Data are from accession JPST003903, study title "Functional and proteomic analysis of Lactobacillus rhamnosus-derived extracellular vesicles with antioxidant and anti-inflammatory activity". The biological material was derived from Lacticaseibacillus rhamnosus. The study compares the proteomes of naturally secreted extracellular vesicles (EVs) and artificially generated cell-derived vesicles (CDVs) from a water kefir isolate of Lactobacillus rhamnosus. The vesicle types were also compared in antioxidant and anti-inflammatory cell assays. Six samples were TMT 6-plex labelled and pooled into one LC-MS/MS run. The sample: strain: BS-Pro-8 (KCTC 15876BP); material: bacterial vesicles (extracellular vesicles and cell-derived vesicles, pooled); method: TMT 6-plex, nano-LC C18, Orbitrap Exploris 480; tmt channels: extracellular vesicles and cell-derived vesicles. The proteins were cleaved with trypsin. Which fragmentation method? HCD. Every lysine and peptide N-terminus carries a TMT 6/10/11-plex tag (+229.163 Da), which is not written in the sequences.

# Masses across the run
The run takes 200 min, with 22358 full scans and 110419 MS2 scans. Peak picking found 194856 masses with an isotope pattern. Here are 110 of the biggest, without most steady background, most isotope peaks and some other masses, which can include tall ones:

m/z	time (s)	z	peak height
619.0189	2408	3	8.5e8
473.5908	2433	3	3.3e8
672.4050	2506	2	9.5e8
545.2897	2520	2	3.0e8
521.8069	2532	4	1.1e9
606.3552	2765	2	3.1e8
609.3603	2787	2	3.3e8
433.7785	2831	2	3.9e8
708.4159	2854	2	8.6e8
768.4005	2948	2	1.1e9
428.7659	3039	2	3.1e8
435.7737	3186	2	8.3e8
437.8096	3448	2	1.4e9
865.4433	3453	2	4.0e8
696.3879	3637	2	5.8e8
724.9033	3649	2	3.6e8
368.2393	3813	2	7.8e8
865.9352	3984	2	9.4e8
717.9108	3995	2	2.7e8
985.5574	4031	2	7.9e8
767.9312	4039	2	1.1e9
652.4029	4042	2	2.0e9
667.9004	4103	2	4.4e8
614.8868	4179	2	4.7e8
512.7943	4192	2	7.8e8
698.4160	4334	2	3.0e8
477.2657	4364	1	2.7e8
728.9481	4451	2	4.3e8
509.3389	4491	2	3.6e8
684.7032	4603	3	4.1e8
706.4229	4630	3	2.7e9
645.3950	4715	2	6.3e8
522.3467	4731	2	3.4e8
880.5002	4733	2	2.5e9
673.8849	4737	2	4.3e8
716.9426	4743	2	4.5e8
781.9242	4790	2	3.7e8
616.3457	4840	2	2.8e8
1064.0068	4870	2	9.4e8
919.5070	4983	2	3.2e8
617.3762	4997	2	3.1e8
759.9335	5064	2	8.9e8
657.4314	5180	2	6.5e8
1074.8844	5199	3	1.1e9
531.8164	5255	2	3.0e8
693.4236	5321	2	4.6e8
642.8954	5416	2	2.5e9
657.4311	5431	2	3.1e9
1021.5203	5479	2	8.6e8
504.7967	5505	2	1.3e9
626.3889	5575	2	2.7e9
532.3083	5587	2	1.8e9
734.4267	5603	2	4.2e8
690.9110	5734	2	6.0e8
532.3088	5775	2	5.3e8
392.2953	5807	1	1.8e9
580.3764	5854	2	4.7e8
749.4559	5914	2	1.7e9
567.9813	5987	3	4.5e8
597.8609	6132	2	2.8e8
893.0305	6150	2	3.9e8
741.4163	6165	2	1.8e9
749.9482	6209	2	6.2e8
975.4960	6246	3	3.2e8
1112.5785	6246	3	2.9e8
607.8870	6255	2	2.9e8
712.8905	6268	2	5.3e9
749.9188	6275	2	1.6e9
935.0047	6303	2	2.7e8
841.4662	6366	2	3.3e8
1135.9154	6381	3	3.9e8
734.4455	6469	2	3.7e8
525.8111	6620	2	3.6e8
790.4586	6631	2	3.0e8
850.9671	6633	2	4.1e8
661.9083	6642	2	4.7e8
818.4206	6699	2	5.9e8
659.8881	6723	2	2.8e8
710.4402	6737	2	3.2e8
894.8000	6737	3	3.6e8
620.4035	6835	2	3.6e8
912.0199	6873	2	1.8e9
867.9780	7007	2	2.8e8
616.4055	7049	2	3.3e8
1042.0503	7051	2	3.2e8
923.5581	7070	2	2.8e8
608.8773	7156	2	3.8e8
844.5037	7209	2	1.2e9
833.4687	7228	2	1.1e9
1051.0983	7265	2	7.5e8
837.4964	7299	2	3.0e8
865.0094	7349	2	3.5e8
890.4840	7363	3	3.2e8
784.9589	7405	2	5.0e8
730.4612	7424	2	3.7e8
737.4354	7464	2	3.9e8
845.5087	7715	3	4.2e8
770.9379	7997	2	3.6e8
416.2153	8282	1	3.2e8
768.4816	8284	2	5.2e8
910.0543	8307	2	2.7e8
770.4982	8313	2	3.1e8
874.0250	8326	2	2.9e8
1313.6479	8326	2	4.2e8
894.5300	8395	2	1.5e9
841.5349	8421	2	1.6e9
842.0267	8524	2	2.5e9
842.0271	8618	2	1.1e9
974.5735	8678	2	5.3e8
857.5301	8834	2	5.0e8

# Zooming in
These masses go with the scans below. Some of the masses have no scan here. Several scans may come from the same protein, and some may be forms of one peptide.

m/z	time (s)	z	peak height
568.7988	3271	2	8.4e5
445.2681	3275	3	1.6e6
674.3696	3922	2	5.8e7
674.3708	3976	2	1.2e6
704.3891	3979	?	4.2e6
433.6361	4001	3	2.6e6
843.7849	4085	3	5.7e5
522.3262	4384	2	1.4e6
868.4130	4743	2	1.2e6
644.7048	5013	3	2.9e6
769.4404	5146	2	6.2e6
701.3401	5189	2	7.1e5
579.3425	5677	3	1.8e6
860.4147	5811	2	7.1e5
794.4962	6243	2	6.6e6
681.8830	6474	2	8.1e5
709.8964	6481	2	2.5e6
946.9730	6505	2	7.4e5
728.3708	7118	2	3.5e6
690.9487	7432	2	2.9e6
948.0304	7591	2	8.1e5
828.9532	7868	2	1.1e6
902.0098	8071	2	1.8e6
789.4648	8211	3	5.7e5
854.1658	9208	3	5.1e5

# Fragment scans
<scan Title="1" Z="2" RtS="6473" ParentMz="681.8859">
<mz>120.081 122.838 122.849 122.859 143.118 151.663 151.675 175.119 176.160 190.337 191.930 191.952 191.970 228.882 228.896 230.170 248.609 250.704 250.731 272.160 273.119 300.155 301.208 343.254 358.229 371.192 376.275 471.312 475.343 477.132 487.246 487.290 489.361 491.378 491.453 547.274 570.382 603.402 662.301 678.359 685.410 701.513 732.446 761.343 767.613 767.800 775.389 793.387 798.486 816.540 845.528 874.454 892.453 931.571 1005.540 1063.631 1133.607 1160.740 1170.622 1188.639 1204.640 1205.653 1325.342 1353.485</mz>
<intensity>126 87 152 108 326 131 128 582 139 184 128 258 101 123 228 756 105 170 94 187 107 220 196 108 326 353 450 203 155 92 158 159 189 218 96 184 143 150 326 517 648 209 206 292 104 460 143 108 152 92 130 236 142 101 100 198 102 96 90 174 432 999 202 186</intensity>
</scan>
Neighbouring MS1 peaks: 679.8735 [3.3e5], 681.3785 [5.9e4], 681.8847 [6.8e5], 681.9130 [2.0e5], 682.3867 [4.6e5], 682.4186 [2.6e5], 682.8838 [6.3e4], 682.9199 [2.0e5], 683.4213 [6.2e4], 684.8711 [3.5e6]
Fragment ions: y1 +R 175.119, y5 678.359, y6 +D 793.387, y7 +V 892.453, y8 +L 1005.540, b1 +Q 358.229, b2 +L 471.312, b3 +V 570.382, b4 +D 685.410, b5 +I 798.486, b8 +QFD 1188.639, y2-NH3 273.119, y7-H2O 874.454, b8-H2O 1170.622, imm(F) 120.081, whole tag 230.170
Potential peptides:
* QLVDIQFDR, secure, 99%
From: UvrABC system protein B (uvrB, A0AAX0K4U5)

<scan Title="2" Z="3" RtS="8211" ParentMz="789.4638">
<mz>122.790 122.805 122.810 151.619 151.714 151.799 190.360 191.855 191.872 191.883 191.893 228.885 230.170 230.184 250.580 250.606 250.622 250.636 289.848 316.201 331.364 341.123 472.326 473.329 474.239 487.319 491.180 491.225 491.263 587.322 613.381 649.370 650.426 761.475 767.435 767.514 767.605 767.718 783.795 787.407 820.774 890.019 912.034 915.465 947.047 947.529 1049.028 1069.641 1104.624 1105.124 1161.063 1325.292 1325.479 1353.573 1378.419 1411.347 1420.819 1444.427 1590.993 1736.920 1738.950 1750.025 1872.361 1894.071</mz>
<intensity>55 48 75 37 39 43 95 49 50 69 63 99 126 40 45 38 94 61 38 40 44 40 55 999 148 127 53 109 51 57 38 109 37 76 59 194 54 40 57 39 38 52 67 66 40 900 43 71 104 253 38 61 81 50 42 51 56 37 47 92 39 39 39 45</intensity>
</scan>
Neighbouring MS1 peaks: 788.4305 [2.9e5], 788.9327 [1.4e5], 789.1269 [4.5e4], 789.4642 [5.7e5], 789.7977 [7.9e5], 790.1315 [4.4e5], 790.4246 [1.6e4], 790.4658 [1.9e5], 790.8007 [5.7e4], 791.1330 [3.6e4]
Fragment ions: y2 +PK 473.329, y8 1069.641, y9²⁺ +R 613.381, b2 +ED 474.239, b3 +I 587.322, b5 +AE 787.407, b6 +Q 915.465, b9²⁺ +IIR 649.370, b14²⁺ 890.019, b15 +D 1894.071, b15²⁺ 947.529, parent-NH3³⁺ 783.795, whole tag 230.170
Potential peptides:
* EDIAEQIIRPTGLLDPK, secure, 99%
From: UvrABC system protein B (uvrB, A0AAX0K4U5)

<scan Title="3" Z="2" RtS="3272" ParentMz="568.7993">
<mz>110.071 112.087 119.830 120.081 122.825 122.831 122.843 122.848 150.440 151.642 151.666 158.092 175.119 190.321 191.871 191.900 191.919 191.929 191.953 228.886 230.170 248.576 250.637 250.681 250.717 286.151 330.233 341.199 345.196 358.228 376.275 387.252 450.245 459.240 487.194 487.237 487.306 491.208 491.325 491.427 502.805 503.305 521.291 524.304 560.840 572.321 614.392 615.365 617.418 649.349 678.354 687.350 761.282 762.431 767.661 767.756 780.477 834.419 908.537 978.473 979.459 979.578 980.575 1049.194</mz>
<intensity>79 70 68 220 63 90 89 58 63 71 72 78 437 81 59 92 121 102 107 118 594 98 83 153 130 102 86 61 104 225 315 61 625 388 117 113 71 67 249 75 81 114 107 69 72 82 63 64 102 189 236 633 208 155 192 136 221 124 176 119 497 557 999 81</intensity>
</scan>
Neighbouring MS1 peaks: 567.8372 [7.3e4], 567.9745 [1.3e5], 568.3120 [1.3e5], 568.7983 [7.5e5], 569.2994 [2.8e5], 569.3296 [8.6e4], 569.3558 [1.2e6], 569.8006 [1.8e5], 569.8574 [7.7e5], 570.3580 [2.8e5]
Fragment ions: y1 +R 175.119, y3 +FQ 450.245, y5 +ID 678.354, b2 +ND 459.240, b3 +I 572.321, b4 +D 687.350, b5 +F 834.419, y1-NH3 158.092, y2-NH3 286.151, imm(R-NH3) 112.087, imm(F) 120.081, whole tag 230.170
Potential peptides:
* NDIDFQR, probable, 90%
From: UvrABC system protein B (uvrB, A0AAX0K4U5)

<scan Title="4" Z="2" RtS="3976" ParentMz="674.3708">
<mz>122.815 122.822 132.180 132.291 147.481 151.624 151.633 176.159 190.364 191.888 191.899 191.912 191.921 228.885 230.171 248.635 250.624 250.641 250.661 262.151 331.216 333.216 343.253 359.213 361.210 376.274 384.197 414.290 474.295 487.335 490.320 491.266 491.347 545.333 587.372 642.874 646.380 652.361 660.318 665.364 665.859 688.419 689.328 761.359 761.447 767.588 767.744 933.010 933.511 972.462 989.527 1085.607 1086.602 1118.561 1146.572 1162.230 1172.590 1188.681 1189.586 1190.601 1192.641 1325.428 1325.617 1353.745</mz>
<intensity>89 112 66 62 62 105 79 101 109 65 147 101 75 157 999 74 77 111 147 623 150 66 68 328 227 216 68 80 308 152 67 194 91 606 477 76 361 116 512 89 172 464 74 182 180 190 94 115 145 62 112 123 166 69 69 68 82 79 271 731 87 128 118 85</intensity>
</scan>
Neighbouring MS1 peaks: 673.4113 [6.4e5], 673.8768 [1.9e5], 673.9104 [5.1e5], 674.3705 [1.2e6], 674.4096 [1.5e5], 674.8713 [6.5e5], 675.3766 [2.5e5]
Fragment ions: y1 +K 376.274, y2 +N 490.320, y3 +P 587.372, y4 +T 688.419, y6 +WD 989.527, b1 +E 359.213, b3 +WD 660.318, b6 +TPN 972.462, a1 331.216, parent-H2O²⁺ 665.364, parent-NH3²⁺ 665.859, whole tag 230.171
Potential peptides:
* EWDTPNK, secure, 99%
From: D-alanyl carrier protein (dltC, P55153)

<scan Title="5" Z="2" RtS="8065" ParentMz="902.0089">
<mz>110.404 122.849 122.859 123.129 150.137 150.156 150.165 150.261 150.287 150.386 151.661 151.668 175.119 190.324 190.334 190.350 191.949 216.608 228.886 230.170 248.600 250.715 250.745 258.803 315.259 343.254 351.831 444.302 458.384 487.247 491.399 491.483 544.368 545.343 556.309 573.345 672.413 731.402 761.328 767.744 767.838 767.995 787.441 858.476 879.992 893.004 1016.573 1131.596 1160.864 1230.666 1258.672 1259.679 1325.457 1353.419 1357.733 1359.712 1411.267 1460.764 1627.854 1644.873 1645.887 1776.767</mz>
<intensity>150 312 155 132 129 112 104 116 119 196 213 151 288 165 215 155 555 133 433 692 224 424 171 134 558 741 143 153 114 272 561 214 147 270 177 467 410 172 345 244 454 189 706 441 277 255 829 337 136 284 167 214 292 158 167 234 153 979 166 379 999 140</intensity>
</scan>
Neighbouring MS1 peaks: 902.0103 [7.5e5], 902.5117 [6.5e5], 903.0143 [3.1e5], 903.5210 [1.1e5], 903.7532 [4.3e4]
Fragment ions: y1 +R 175.119, y5 545.343, y7 +GE 731.402, y10 +ALT 1016.573, y11 +D 1131.596, y12 +V 1230.666, y13 +E 1359.712, y14 +T 1460.764, b1 +I 343.254, b2 +T 444.302, b3 +E 573.345, b4 +V 672.413, b5 +D 787.441, b6 +A 858.476, b10 1258.672, b11 +V 1357.733, a1 315.259, parent-H2O²⁺ 893.004, whole tag 230.170, b10 isotope 1259.679
Potential peptides:
* ITEVDALTGEVIGTR, secure, 99%
From: UvrABC system protein B (uvrB, A0AAX0K4U5)

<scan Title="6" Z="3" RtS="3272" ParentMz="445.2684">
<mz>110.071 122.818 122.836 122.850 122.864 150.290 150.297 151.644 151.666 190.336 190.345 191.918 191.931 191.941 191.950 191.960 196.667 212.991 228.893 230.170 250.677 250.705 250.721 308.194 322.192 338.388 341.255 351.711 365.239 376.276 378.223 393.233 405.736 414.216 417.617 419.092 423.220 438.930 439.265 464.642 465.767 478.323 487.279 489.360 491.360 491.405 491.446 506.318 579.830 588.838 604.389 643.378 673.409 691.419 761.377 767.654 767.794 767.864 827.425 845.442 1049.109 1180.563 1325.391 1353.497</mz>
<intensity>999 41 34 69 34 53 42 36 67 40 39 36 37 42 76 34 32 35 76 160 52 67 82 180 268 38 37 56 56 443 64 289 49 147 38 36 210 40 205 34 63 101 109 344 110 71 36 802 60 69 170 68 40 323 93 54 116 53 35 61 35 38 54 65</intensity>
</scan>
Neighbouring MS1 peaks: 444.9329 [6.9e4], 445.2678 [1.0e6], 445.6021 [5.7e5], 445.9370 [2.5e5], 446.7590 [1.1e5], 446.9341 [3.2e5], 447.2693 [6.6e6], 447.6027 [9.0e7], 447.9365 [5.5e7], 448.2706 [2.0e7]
Fragment ions: y1 +K 376.276, y2 +I 489.360, y3 +D 604.389, y4 +S 691.419, b1 +Y 393.233, b2 +L 506.318, b3 +H 643.378, b3²⁺ 322.192, b5 +SD 845.442, b5²⁺ 423.220, y4-H2O 673.409, y5-H2O²⁺ 405.736, b5-H2O 827.425, b5-H2O²⁺ 414.216, a1 365.239, a2 478.323, parent-H2O³⁺ 439.265, imm(H) 110.071, whole tag 230.170
Potential peptides:
* YLHSDIK, secure, 99%
From: UvrABC system protein B (uvrB, A0AAX0K4U5)

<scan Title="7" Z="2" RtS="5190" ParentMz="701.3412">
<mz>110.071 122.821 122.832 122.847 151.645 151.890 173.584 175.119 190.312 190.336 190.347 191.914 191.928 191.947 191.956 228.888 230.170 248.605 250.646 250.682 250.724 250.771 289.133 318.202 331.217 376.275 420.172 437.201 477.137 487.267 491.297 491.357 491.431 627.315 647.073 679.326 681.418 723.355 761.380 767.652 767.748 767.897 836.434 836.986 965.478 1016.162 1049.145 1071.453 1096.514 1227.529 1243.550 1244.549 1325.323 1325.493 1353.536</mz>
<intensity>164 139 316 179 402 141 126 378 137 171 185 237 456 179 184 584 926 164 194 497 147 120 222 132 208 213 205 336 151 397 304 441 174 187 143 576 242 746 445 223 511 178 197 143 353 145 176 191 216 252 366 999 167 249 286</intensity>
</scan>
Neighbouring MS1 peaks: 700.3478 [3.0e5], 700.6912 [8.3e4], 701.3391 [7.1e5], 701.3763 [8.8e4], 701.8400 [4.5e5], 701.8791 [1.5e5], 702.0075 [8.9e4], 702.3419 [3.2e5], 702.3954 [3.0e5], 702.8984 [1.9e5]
Fragment ions: y1 +R 175.119, y3 +MM 437.201, y5 +IE 679.326, y8 +NYD 1071.453, b1 +T 331.217, b4 +NYD 723.355, b5 +I 836.434, b6 +E 965.478, b7 +M 1096.514, y2-NH3 289.133, y3-NH3 420.172, whole tag 230.170
Potential peptides:
* TNYDIEMMR, secure, 99%
From: UvrABC system protein B (uvrB, A0AAX0K4U5)

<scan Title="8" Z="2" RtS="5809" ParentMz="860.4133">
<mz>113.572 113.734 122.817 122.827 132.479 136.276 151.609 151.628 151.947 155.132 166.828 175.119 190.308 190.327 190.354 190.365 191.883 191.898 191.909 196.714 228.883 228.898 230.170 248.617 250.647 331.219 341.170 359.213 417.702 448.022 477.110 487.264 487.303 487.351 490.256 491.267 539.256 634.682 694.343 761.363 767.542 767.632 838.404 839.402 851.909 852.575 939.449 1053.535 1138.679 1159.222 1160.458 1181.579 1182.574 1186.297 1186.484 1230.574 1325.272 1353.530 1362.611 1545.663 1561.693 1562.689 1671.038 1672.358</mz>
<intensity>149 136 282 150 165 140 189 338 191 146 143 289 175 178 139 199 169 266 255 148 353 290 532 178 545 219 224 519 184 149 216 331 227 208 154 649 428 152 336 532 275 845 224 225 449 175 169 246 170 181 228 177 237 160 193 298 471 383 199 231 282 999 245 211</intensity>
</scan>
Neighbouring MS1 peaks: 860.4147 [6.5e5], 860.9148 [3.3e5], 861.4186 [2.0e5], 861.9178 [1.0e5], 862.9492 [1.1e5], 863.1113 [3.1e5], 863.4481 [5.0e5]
Fragment ions: y1 +R 175.119, y4 +NYS 539.256, y7 +GIE 838.404, y11 1230.574, b1 +E 359.213, b2 +M 490.256, b4 +GF 694.343, b7 +TSG 939.449, b9 +IE 1181.579, a1 331.219, parent-NH3²⁺ 851.909, whole tag 230.170, y7 isotope 839.402, b9 isotope 1182.574
Potential peptides:
* EMGFTSGIENYSR, secure, 99%
From: UvrABC system protein B (uvrB, A0AAX0K4U5)

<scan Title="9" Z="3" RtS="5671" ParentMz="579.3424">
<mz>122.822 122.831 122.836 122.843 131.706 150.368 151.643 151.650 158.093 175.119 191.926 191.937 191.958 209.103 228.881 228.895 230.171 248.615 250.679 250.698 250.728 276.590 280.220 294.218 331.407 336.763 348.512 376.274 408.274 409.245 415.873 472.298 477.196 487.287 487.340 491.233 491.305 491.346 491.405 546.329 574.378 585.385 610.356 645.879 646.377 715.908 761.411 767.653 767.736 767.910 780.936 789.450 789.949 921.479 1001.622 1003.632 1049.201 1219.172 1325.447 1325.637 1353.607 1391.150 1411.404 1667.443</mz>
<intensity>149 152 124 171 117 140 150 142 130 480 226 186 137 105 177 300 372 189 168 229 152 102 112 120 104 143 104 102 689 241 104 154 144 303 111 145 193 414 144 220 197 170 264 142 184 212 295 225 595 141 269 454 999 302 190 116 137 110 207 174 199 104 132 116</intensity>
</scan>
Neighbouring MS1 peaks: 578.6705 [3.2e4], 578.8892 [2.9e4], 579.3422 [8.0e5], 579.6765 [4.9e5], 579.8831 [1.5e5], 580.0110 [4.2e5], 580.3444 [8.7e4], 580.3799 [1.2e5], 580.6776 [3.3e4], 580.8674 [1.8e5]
Fragment ions: y1 +R 175.119, y8 921.479, b1²⁺ +K 294.218, b3²⁺ +LD 408.274, b5²⁺ +FE 546.329, b6²⁺ +Q 610.356, b7²⁺ +A 645.879, y1-NH3 158.093, b9-H2O²⁺ 715.908, whole tag 230.171, b7²⁺ isotope 646.377
Potential peptides:
* KLDFEQAASLR, favoured, 75%
From: UvrABC system protein B (uvrB, A0AAX0K4U5), if the peptide is right

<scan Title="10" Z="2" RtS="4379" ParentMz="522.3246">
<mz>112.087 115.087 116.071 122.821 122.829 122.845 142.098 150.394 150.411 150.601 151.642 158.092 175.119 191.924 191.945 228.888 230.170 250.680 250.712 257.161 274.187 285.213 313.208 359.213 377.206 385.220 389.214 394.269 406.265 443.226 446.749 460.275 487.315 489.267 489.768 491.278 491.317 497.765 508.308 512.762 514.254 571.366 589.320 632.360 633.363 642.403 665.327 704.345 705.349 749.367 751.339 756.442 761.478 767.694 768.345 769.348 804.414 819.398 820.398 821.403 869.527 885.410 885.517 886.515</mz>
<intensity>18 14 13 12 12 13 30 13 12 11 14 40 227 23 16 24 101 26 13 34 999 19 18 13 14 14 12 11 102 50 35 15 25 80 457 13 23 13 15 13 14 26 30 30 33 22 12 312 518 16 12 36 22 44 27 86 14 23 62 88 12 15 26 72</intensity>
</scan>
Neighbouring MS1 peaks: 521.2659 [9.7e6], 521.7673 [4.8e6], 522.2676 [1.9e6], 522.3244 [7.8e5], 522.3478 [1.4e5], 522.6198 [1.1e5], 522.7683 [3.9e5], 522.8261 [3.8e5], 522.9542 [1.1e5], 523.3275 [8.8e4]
Fragment ions: y1 +R 175.119, b1 +E 359.213, b3 +LV 571.366, b4 +A 642.403, b5 +N 756.442, b6 +L 869.527, y1-NH3 158.092, y3-NH3 385.220, imm(R-NH3) 112.087, whole tag 230.170
Potential peptides:
* ELVANLR, favoured, 65%
From: UvrABC system protein B (uvrB, A0AAX0K4U5), if the peptide is right

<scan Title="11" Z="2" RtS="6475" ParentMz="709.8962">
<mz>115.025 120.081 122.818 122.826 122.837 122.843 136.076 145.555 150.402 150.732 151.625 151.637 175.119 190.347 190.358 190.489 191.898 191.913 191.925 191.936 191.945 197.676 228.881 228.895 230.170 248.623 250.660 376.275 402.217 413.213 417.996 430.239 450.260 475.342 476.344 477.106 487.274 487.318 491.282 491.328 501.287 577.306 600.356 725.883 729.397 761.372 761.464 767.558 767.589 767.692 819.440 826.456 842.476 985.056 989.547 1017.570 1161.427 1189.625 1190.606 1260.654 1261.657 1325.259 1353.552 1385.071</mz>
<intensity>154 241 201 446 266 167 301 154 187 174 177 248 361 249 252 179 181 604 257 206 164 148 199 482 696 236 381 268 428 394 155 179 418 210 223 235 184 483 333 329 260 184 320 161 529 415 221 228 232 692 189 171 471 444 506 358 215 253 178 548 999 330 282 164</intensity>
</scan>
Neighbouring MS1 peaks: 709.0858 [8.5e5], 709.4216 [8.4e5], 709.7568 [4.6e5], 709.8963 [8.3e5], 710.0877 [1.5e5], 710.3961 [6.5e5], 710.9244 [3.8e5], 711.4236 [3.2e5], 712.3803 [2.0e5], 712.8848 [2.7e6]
Fragment ions: y1 +R 175.119, y4 +PAS 430.239, y5 +F 577.306, y7 +EI 819.440, y9 +VV 1017.570, b2 +GD 402.217, b3 +V 501.287, b4 +V 600.356, b5 +E 729.397, b6 +I 842.476, b7 +F 989.547, y4-NH3 413.213, imm(F) 120.081, whole tag 230.170
Potential peptides:
* GDVVEIFPASR, secure, 99%
From: UvrABC system protein B (uvrB, A0AAX0K4U5)

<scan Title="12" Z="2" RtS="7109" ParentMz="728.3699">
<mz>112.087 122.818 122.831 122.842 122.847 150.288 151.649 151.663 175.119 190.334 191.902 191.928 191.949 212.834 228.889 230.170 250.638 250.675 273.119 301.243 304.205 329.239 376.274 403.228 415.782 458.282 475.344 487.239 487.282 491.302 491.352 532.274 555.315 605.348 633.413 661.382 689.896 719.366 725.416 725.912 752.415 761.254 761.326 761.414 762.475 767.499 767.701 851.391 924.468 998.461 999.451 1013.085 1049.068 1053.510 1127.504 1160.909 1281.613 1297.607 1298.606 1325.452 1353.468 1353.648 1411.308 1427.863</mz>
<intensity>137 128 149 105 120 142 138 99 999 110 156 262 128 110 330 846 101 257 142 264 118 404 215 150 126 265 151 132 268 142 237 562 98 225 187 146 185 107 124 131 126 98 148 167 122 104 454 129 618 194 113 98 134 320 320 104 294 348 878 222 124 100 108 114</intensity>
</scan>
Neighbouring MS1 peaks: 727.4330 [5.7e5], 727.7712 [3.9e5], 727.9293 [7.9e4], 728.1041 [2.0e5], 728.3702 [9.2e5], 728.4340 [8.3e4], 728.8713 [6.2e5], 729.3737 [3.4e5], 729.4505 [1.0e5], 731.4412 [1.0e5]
Fragment ions: y1 +R 175.119, y3 +ID 403.228, y4 +E 532.274, y7 +FGD 851.391, y8 +F 998.461, y9 +E 1127.504, b1 +V 329.239, b2 +E 458.282, b3 +F 605.348, b4 +F 752.415, b6 +GD 924.468, b7 +E 1053.510, b9 +ID 1281.613, y2-NH3 273.119, a1 301.243, parent-H2O²⁺ 719.366, imm(R-NH3) 112.087, whole tag 230.170
Potential peptides:
* VEFFGDEIDR, secure, 99%
From: UvrABC system protein B (uvrB, A0AAX0K4U5)

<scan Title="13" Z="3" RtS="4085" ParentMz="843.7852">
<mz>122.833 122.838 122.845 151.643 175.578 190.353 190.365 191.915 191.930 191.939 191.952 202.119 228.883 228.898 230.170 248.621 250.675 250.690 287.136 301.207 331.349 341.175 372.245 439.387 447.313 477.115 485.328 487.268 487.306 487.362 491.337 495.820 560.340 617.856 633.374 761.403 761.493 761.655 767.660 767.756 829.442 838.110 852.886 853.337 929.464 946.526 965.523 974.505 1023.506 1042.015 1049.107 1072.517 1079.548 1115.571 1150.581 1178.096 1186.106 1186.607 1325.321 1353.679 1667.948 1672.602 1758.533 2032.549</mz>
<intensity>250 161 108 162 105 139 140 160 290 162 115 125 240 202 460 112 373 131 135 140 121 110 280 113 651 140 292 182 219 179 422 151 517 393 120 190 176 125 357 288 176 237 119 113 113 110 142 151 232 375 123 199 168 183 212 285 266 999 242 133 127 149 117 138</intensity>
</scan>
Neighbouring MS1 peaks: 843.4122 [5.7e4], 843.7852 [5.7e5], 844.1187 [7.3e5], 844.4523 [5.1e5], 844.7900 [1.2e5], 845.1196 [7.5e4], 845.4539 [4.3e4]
Fragment ions: y2 +AK 447.313, y4 +AD 633.374, y5²⁺ +K 495.820, y6²⁺ +E 560.340, y7²⁺ +D 617.856, y15²⁺ 1079.548, b1 +A 301.207, b2 +A 372.245, b3 +I 485.328, b15²⁺ 1042.015, y5-NH3²⁺ 487.306, parent-NH3³⁺ 838.110, whole tag 230.170
Potential peptides:
* AAISTYEQSDDEKADAK, secure, 99%
From: UvrABC system protein B (uvrB, A0AAX0K4U5)

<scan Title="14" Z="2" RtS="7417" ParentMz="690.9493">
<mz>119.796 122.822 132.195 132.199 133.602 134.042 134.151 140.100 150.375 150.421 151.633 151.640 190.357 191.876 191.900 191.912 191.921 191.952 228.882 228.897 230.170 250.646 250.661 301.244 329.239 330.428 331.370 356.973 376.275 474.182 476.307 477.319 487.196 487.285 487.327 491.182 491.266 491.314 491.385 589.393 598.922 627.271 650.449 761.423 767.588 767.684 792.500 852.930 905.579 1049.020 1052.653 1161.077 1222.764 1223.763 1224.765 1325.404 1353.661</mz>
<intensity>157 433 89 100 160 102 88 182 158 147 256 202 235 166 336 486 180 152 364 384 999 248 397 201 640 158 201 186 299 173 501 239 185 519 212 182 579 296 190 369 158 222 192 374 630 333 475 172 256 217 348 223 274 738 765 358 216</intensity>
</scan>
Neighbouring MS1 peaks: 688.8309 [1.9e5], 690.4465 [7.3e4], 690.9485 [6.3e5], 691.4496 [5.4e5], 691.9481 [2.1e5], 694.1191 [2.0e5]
Fragment ions: y1 +K 376.275, y2 +T 477.319, y5 +TTL 792.500, y6 +I 905.579, y7 +F 1052.653, b1 +V 329.239, b2 +F 476.307, b3 +I 589.393, a1 301.244, whole tag 230.170
Potential peptides:
* VFITTLTK, secure, 99%
From: UvrABC system protein B (uvrB, A0AAX0K4U5)

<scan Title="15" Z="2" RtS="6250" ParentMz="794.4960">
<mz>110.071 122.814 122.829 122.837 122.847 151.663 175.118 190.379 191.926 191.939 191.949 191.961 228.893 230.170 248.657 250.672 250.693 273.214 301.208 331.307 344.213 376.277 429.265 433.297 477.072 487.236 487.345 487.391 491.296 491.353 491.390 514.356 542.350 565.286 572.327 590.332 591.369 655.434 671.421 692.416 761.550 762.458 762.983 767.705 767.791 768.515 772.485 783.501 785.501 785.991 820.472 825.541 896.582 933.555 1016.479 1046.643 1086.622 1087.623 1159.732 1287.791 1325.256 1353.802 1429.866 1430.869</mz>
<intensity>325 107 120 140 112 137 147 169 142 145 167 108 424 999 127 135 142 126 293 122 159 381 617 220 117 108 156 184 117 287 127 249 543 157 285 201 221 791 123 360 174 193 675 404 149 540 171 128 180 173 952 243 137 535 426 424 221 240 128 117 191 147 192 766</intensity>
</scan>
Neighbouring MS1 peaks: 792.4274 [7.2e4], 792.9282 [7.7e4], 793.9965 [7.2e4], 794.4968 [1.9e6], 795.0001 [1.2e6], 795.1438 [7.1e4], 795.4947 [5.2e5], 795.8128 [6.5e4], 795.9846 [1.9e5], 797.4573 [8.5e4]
Fragment ions: y1 +K 376.277, y2 +G 433.297, y4 +GT 591.369, y5 +T 692.416, y7 +GA 820.472, y8 +L 933.555, y9 +L 1046.643, y10 +I 1159.732, y11 +Q 1287.791, b1 +A 301.208, b2 +Q 429.265, b3 +I 542.350, b4 +L 655.434, b5 +L 768.515, b6 +G 825.541, b7 +A 896.582, a1 273.214, a3 514.356, parent-H2O²⁺ 785.501, parent-NH3²⁺ 785.991, whole tag 230.170
Potential peptides:
* AQILLGATGTGK, secure, 99%
From: UvrABC system protein B (uvrB, A0AAX0K4U5)

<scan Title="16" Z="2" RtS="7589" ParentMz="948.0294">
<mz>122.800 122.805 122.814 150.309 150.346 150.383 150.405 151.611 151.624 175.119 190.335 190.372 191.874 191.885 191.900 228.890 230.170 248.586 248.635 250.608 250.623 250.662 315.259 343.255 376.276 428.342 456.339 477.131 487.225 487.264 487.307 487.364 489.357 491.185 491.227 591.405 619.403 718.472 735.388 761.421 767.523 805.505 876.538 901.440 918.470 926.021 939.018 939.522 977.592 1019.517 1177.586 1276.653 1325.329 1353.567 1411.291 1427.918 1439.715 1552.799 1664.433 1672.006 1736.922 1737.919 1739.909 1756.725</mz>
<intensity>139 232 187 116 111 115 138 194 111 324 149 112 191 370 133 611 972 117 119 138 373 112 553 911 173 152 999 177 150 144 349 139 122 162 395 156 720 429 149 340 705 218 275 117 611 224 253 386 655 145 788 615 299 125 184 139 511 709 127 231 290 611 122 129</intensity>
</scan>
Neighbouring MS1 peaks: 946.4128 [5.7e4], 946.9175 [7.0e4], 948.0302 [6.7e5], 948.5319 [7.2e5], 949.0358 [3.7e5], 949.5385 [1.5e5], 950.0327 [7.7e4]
Fragment ions: y1 +R 175.119, y8 918.470, y9 +T 1019.517, y11 +SA 1177.586, y12 +V 1276.653, y13 +Y 1439.715, y14 +L 1552.799, b1 +I 343.255, b2 +L 456.339, b3 +Y 619.403, b4 +V 718.472, b5 +S 805.505, b6 +A 876.538, b7 +T 977.592, y8-NH3 901.440, a1 315.259, a2 428.342, a3 591.405, parent-H2O²⁺ 939.018, parent-NH3²⁺ 939.522, whole tag 230.170
Potential peptides:
* ILYVSATPGPYELSR, secure, 99%
From: UvrABC system protein B (uvrB, A0AAX0K4U5)

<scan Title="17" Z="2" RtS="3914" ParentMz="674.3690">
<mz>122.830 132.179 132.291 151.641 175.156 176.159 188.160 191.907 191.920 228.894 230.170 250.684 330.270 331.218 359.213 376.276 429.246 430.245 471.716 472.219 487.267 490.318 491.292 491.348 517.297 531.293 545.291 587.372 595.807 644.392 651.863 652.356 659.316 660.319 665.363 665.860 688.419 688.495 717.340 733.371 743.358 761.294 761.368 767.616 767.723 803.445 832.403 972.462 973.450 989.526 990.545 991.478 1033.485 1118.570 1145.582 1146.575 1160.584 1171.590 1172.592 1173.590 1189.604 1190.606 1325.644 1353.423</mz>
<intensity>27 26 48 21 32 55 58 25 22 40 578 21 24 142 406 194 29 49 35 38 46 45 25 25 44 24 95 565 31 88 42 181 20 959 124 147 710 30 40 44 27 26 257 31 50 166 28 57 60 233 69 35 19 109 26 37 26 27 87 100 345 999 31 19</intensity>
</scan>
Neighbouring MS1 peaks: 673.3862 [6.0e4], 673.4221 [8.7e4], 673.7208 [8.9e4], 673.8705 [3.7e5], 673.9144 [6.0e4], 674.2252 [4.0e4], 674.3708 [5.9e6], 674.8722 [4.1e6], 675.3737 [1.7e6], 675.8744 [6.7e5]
The same precursor as scan 4. Shared peaks include that scan's b1, b3, b6, y1, y2, y3, y4 and y6.
Fragment ions: y1 +K 376.276, y2 +N 490.318, y3 +P 587.372, y4 +T 688.419, y5 +D 803.445, y6 +W 989.526, b1 +E 359.213, b2 +W 545.291, b3 +D 660.319, b4 +T 761.368, b6 +PN 972.462, b4-H2O 743.358, a1 331.218, a2 517.297, a4 733.371, parent-H2O²⁺ 665.363, parent-NH3²⁺ 665.860, whole tag 230.170
Potential peptides:
* EWDTPNK, secure, 99%
From: D-alanyl carrier protein (dltC, P55153)

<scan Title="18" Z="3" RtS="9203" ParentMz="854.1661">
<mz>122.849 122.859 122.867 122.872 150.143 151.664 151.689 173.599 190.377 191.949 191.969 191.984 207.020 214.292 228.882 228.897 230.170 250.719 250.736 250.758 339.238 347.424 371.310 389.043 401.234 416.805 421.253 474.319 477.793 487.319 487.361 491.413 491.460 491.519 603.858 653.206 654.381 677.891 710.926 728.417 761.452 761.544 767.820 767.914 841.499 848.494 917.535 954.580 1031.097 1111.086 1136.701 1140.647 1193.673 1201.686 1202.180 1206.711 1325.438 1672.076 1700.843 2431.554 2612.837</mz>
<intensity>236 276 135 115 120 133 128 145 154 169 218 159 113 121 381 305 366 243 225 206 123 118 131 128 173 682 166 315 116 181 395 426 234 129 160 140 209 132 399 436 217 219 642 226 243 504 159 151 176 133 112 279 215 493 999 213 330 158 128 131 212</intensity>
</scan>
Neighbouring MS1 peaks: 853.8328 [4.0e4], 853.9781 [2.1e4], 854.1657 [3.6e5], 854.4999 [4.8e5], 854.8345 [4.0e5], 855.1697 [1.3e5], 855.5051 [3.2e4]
Fragment ions: y3²⁺ +VKK 416.805, y4²⁺ +D 474.319, y7 +GSD 1206.711, y7²⁺ 603.858, y8²⁺ +T 654.381, y9²⁺ +L 710.926, y15²⁺ 1031.097, b2 +NG 401.234, b5 +VLD 728.417, b6 +I 841.499, b7 +L 954.580, b9 +AD 1140.647, parent-NH3³⁺ 848.494, whole tag 230.170
Potential peptides:
* NGVLDILADLTGSDDVKK, secure, 99%
From: D-alanyl carrier protein (dltC, P55153)

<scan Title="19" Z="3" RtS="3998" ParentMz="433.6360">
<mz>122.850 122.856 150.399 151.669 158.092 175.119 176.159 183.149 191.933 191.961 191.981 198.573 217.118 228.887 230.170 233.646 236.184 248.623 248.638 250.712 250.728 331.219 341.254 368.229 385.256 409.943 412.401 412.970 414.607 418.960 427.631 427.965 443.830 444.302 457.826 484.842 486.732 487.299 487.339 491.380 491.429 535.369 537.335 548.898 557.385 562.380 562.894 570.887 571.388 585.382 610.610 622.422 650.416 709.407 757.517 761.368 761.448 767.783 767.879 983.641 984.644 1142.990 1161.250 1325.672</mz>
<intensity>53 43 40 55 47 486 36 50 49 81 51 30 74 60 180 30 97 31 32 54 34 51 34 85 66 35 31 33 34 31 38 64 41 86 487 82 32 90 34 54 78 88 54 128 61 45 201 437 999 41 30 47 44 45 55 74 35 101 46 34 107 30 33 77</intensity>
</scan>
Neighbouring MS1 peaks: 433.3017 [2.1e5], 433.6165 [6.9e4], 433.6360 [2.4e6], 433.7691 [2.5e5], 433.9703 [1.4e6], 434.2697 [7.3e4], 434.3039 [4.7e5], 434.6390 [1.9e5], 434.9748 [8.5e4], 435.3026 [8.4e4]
Fragment ions: y1 +R 175.119, y3 +PI 385.256, y6²⁺ +IIK 484.842, b1 +T 331.219, b2 +I 444.302, b3 +I 557.385, b4²⁺ +K 457.826, b6²⁺ +PI 562.894, y1-NH3 158.092, y3-NH3 368.229, parent-H2O³⁺ 427.631, whole tag 230.170
Potential peptides:
* TIIKPIR, probable, 90%
From: UvrABC system protein B (uvrB, A0AAX0K4U5)

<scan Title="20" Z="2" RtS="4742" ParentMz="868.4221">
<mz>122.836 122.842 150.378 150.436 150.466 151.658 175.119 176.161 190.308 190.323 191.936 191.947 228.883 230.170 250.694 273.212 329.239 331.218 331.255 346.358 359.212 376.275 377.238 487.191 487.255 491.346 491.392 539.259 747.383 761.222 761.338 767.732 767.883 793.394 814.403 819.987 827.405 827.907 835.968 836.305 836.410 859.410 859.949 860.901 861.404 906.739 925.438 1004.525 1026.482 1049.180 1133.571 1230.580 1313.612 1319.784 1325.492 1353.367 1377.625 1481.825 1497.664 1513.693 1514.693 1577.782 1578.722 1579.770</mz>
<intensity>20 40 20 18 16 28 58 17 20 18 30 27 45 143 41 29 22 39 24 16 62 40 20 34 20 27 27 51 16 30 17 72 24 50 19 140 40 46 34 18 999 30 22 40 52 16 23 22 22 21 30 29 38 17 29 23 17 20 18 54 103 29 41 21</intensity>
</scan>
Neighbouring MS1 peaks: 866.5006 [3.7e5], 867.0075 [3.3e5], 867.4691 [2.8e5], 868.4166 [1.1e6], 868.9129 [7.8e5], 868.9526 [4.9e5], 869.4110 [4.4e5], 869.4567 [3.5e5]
Against scan 8, the neutral mass is about 16.02 Da heavier. Shared peaks include scan 8's b1, y1, y4 and y11.
Fragment ions: y1 +R 175.119, y4 +NYS 539.259, y8 925.438, y9 +T 1026.482, y11 +GF 1230.580, y12 +M[Oxidation] 1377.625, b1 +E 359.212, y12-CH4SO 1313.612, b5-CH4SO 747.383, b8-CH4SO 1004.525, b9-CH4SO 1133.571, a1 331.218, parent-CH4SO²⁺ 836.410, parent-H2O²⁺ 859.410, whole tag 230.170
Potential peptides:
* EM[Oxidation]GFTSGIENYSR, probable, 90%
From: UvrABC system protein B (uvrB, A0AAX0K4U5)

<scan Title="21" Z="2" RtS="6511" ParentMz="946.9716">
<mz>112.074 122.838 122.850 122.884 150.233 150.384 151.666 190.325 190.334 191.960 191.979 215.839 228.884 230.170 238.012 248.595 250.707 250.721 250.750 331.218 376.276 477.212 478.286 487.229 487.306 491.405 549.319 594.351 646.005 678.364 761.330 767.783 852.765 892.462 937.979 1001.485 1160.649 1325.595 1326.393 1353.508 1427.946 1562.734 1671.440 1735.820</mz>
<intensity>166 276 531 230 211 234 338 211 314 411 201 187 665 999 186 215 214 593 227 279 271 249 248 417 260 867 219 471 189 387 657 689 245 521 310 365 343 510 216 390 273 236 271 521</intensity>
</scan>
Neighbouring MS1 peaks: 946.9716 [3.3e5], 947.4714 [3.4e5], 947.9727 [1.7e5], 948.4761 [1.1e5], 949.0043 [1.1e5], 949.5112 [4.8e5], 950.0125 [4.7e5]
Fragment ions: y1 +K 376.276, y3 +MS 594.351, y6 +YED 1001.485, y11 1562.734, b1 +T 331.218, b2 +F 478.286, b3 +A 549.319, b4 +E 678.364, b6 +VD 892.462, parent-H2O²⁺ 937.979, whole tag 230.170
Potential peptides:
* TFAEVDYEDMSK, secure, 99%
From: UvrABC system protein B (uvrB, A0AAX0K4U5)

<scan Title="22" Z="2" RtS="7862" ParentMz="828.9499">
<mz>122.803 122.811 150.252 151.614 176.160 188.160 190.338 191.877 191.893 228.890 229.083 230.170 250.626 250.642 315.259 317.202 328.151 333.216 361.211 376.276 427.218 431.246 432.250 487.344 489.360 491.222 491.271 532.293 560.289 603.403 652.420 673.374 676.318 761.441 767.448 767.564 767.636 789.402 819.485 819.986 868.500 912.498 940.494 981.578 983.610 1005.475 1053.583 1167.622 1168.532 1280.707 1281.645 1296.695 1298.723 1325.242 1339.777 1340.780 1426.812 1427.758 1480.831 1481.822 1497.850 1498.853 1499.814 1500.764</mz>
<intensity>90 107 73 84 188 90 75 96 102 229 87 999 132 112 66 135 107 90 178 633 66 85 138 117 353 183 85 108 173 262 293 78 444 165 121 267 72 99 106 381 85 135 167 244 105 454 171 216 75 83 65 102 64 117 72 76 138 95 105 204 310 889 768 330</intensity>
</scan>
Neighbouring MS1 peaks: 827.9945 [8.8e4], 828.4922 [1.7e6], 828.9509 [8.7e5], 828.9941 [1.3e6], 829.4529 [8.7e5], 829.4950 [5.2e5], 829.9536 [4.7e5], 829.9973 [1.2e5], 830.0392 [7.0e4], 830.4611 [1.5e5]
Fragment ions: y1 +K 376.276, y2 +L 489.360, y3 +Y 652.420, y4 +D 767.448, y5 +T 868.500, y6 +L 981.578, y9 +AED 1296.695, b1 +M 361.211, b2 +A 432.250, b4 +ED 676.318, b5 +L 789.402, b7 +TD 1005.475, b8 +Y 1168.532, b9 +L 1281.645, a1 333.216, whole tag 230.170
Potential peptides:
* MAEDLTDYLK, secure, 99%
From: UvrABC system protein B (uvrB, A0AAX0K4U5)

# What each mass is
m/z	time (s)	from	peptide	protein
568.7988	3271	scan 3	NDIDFQR	uvrB
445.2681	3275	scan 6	YLHSDIK	uvrB
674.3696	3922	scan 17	EWDTPNK	dltC
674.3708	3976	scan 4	EWDTPNK	dltC
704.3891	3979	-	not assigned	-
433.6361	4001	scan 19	TIIKPIR	uvrB
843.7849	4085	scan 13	AAISTYEQSDDEKADAK	uvrB
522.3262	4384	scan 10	ELVANLR (uncertain)	uvrB, if the peptide is right
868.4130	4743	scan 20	EM[Oxidation]GFTSGIENYSR	uvrB
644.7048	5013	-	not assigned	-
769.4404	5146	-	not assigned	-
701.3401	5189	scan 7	TNYDIEMMR	uvrB
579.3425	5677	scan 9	KLDFEQAASLR (uncertain)	uvrB, if the peptide is right
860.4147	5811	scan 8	EMGFTSGIENYSR	uvrB
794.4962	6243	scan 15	AQILLGATGTGK	uvrB
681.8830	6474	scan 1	QLVDIQFDR	uvrB
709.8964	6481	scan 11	GDVVEIFPASR	uvrB
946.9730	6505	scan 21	TFAEVDYEDMSK	uvrB
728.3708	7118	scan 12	VEFFGDEIDR	uvrB
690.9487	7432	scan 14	VFITTLTK	uvrB
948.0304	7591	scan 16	ILYVSATPGPYELSR	uvrB
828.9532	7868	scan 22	MAEDLTDYLK	uvrB
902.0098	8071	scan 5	ITEVDALTGEVIGTR	uvrB
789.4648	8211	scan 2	EDIAEQIIRPTGLLDPK	uvrB
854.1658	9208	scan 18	NGVLDILADLTGSDDVKK	dltC

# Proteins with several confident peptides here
- Scans 1, 2, 3, 5, 6, 7, 8, 11, 12, 13, 14, 15, 16, 19, 20, 21 and 22: 16 peptides of UvrABC system protein B (uvrB, A0AAX0K4U5). These scans cover residues 39-50, 180-195, 202-212, 219-243, 295-316, 394-408, 412-428, 455-462, 464-473, 481-487, 594-617 and 619-630 of its 671 residues. Scans 9 and 10 may belong here too.
- Scans 4, 17 and 18: 2 peptides of D-alanyl carrier protein (dltC, P55153). These scans cover residues 8-25 and 66-72 of its 81 residues.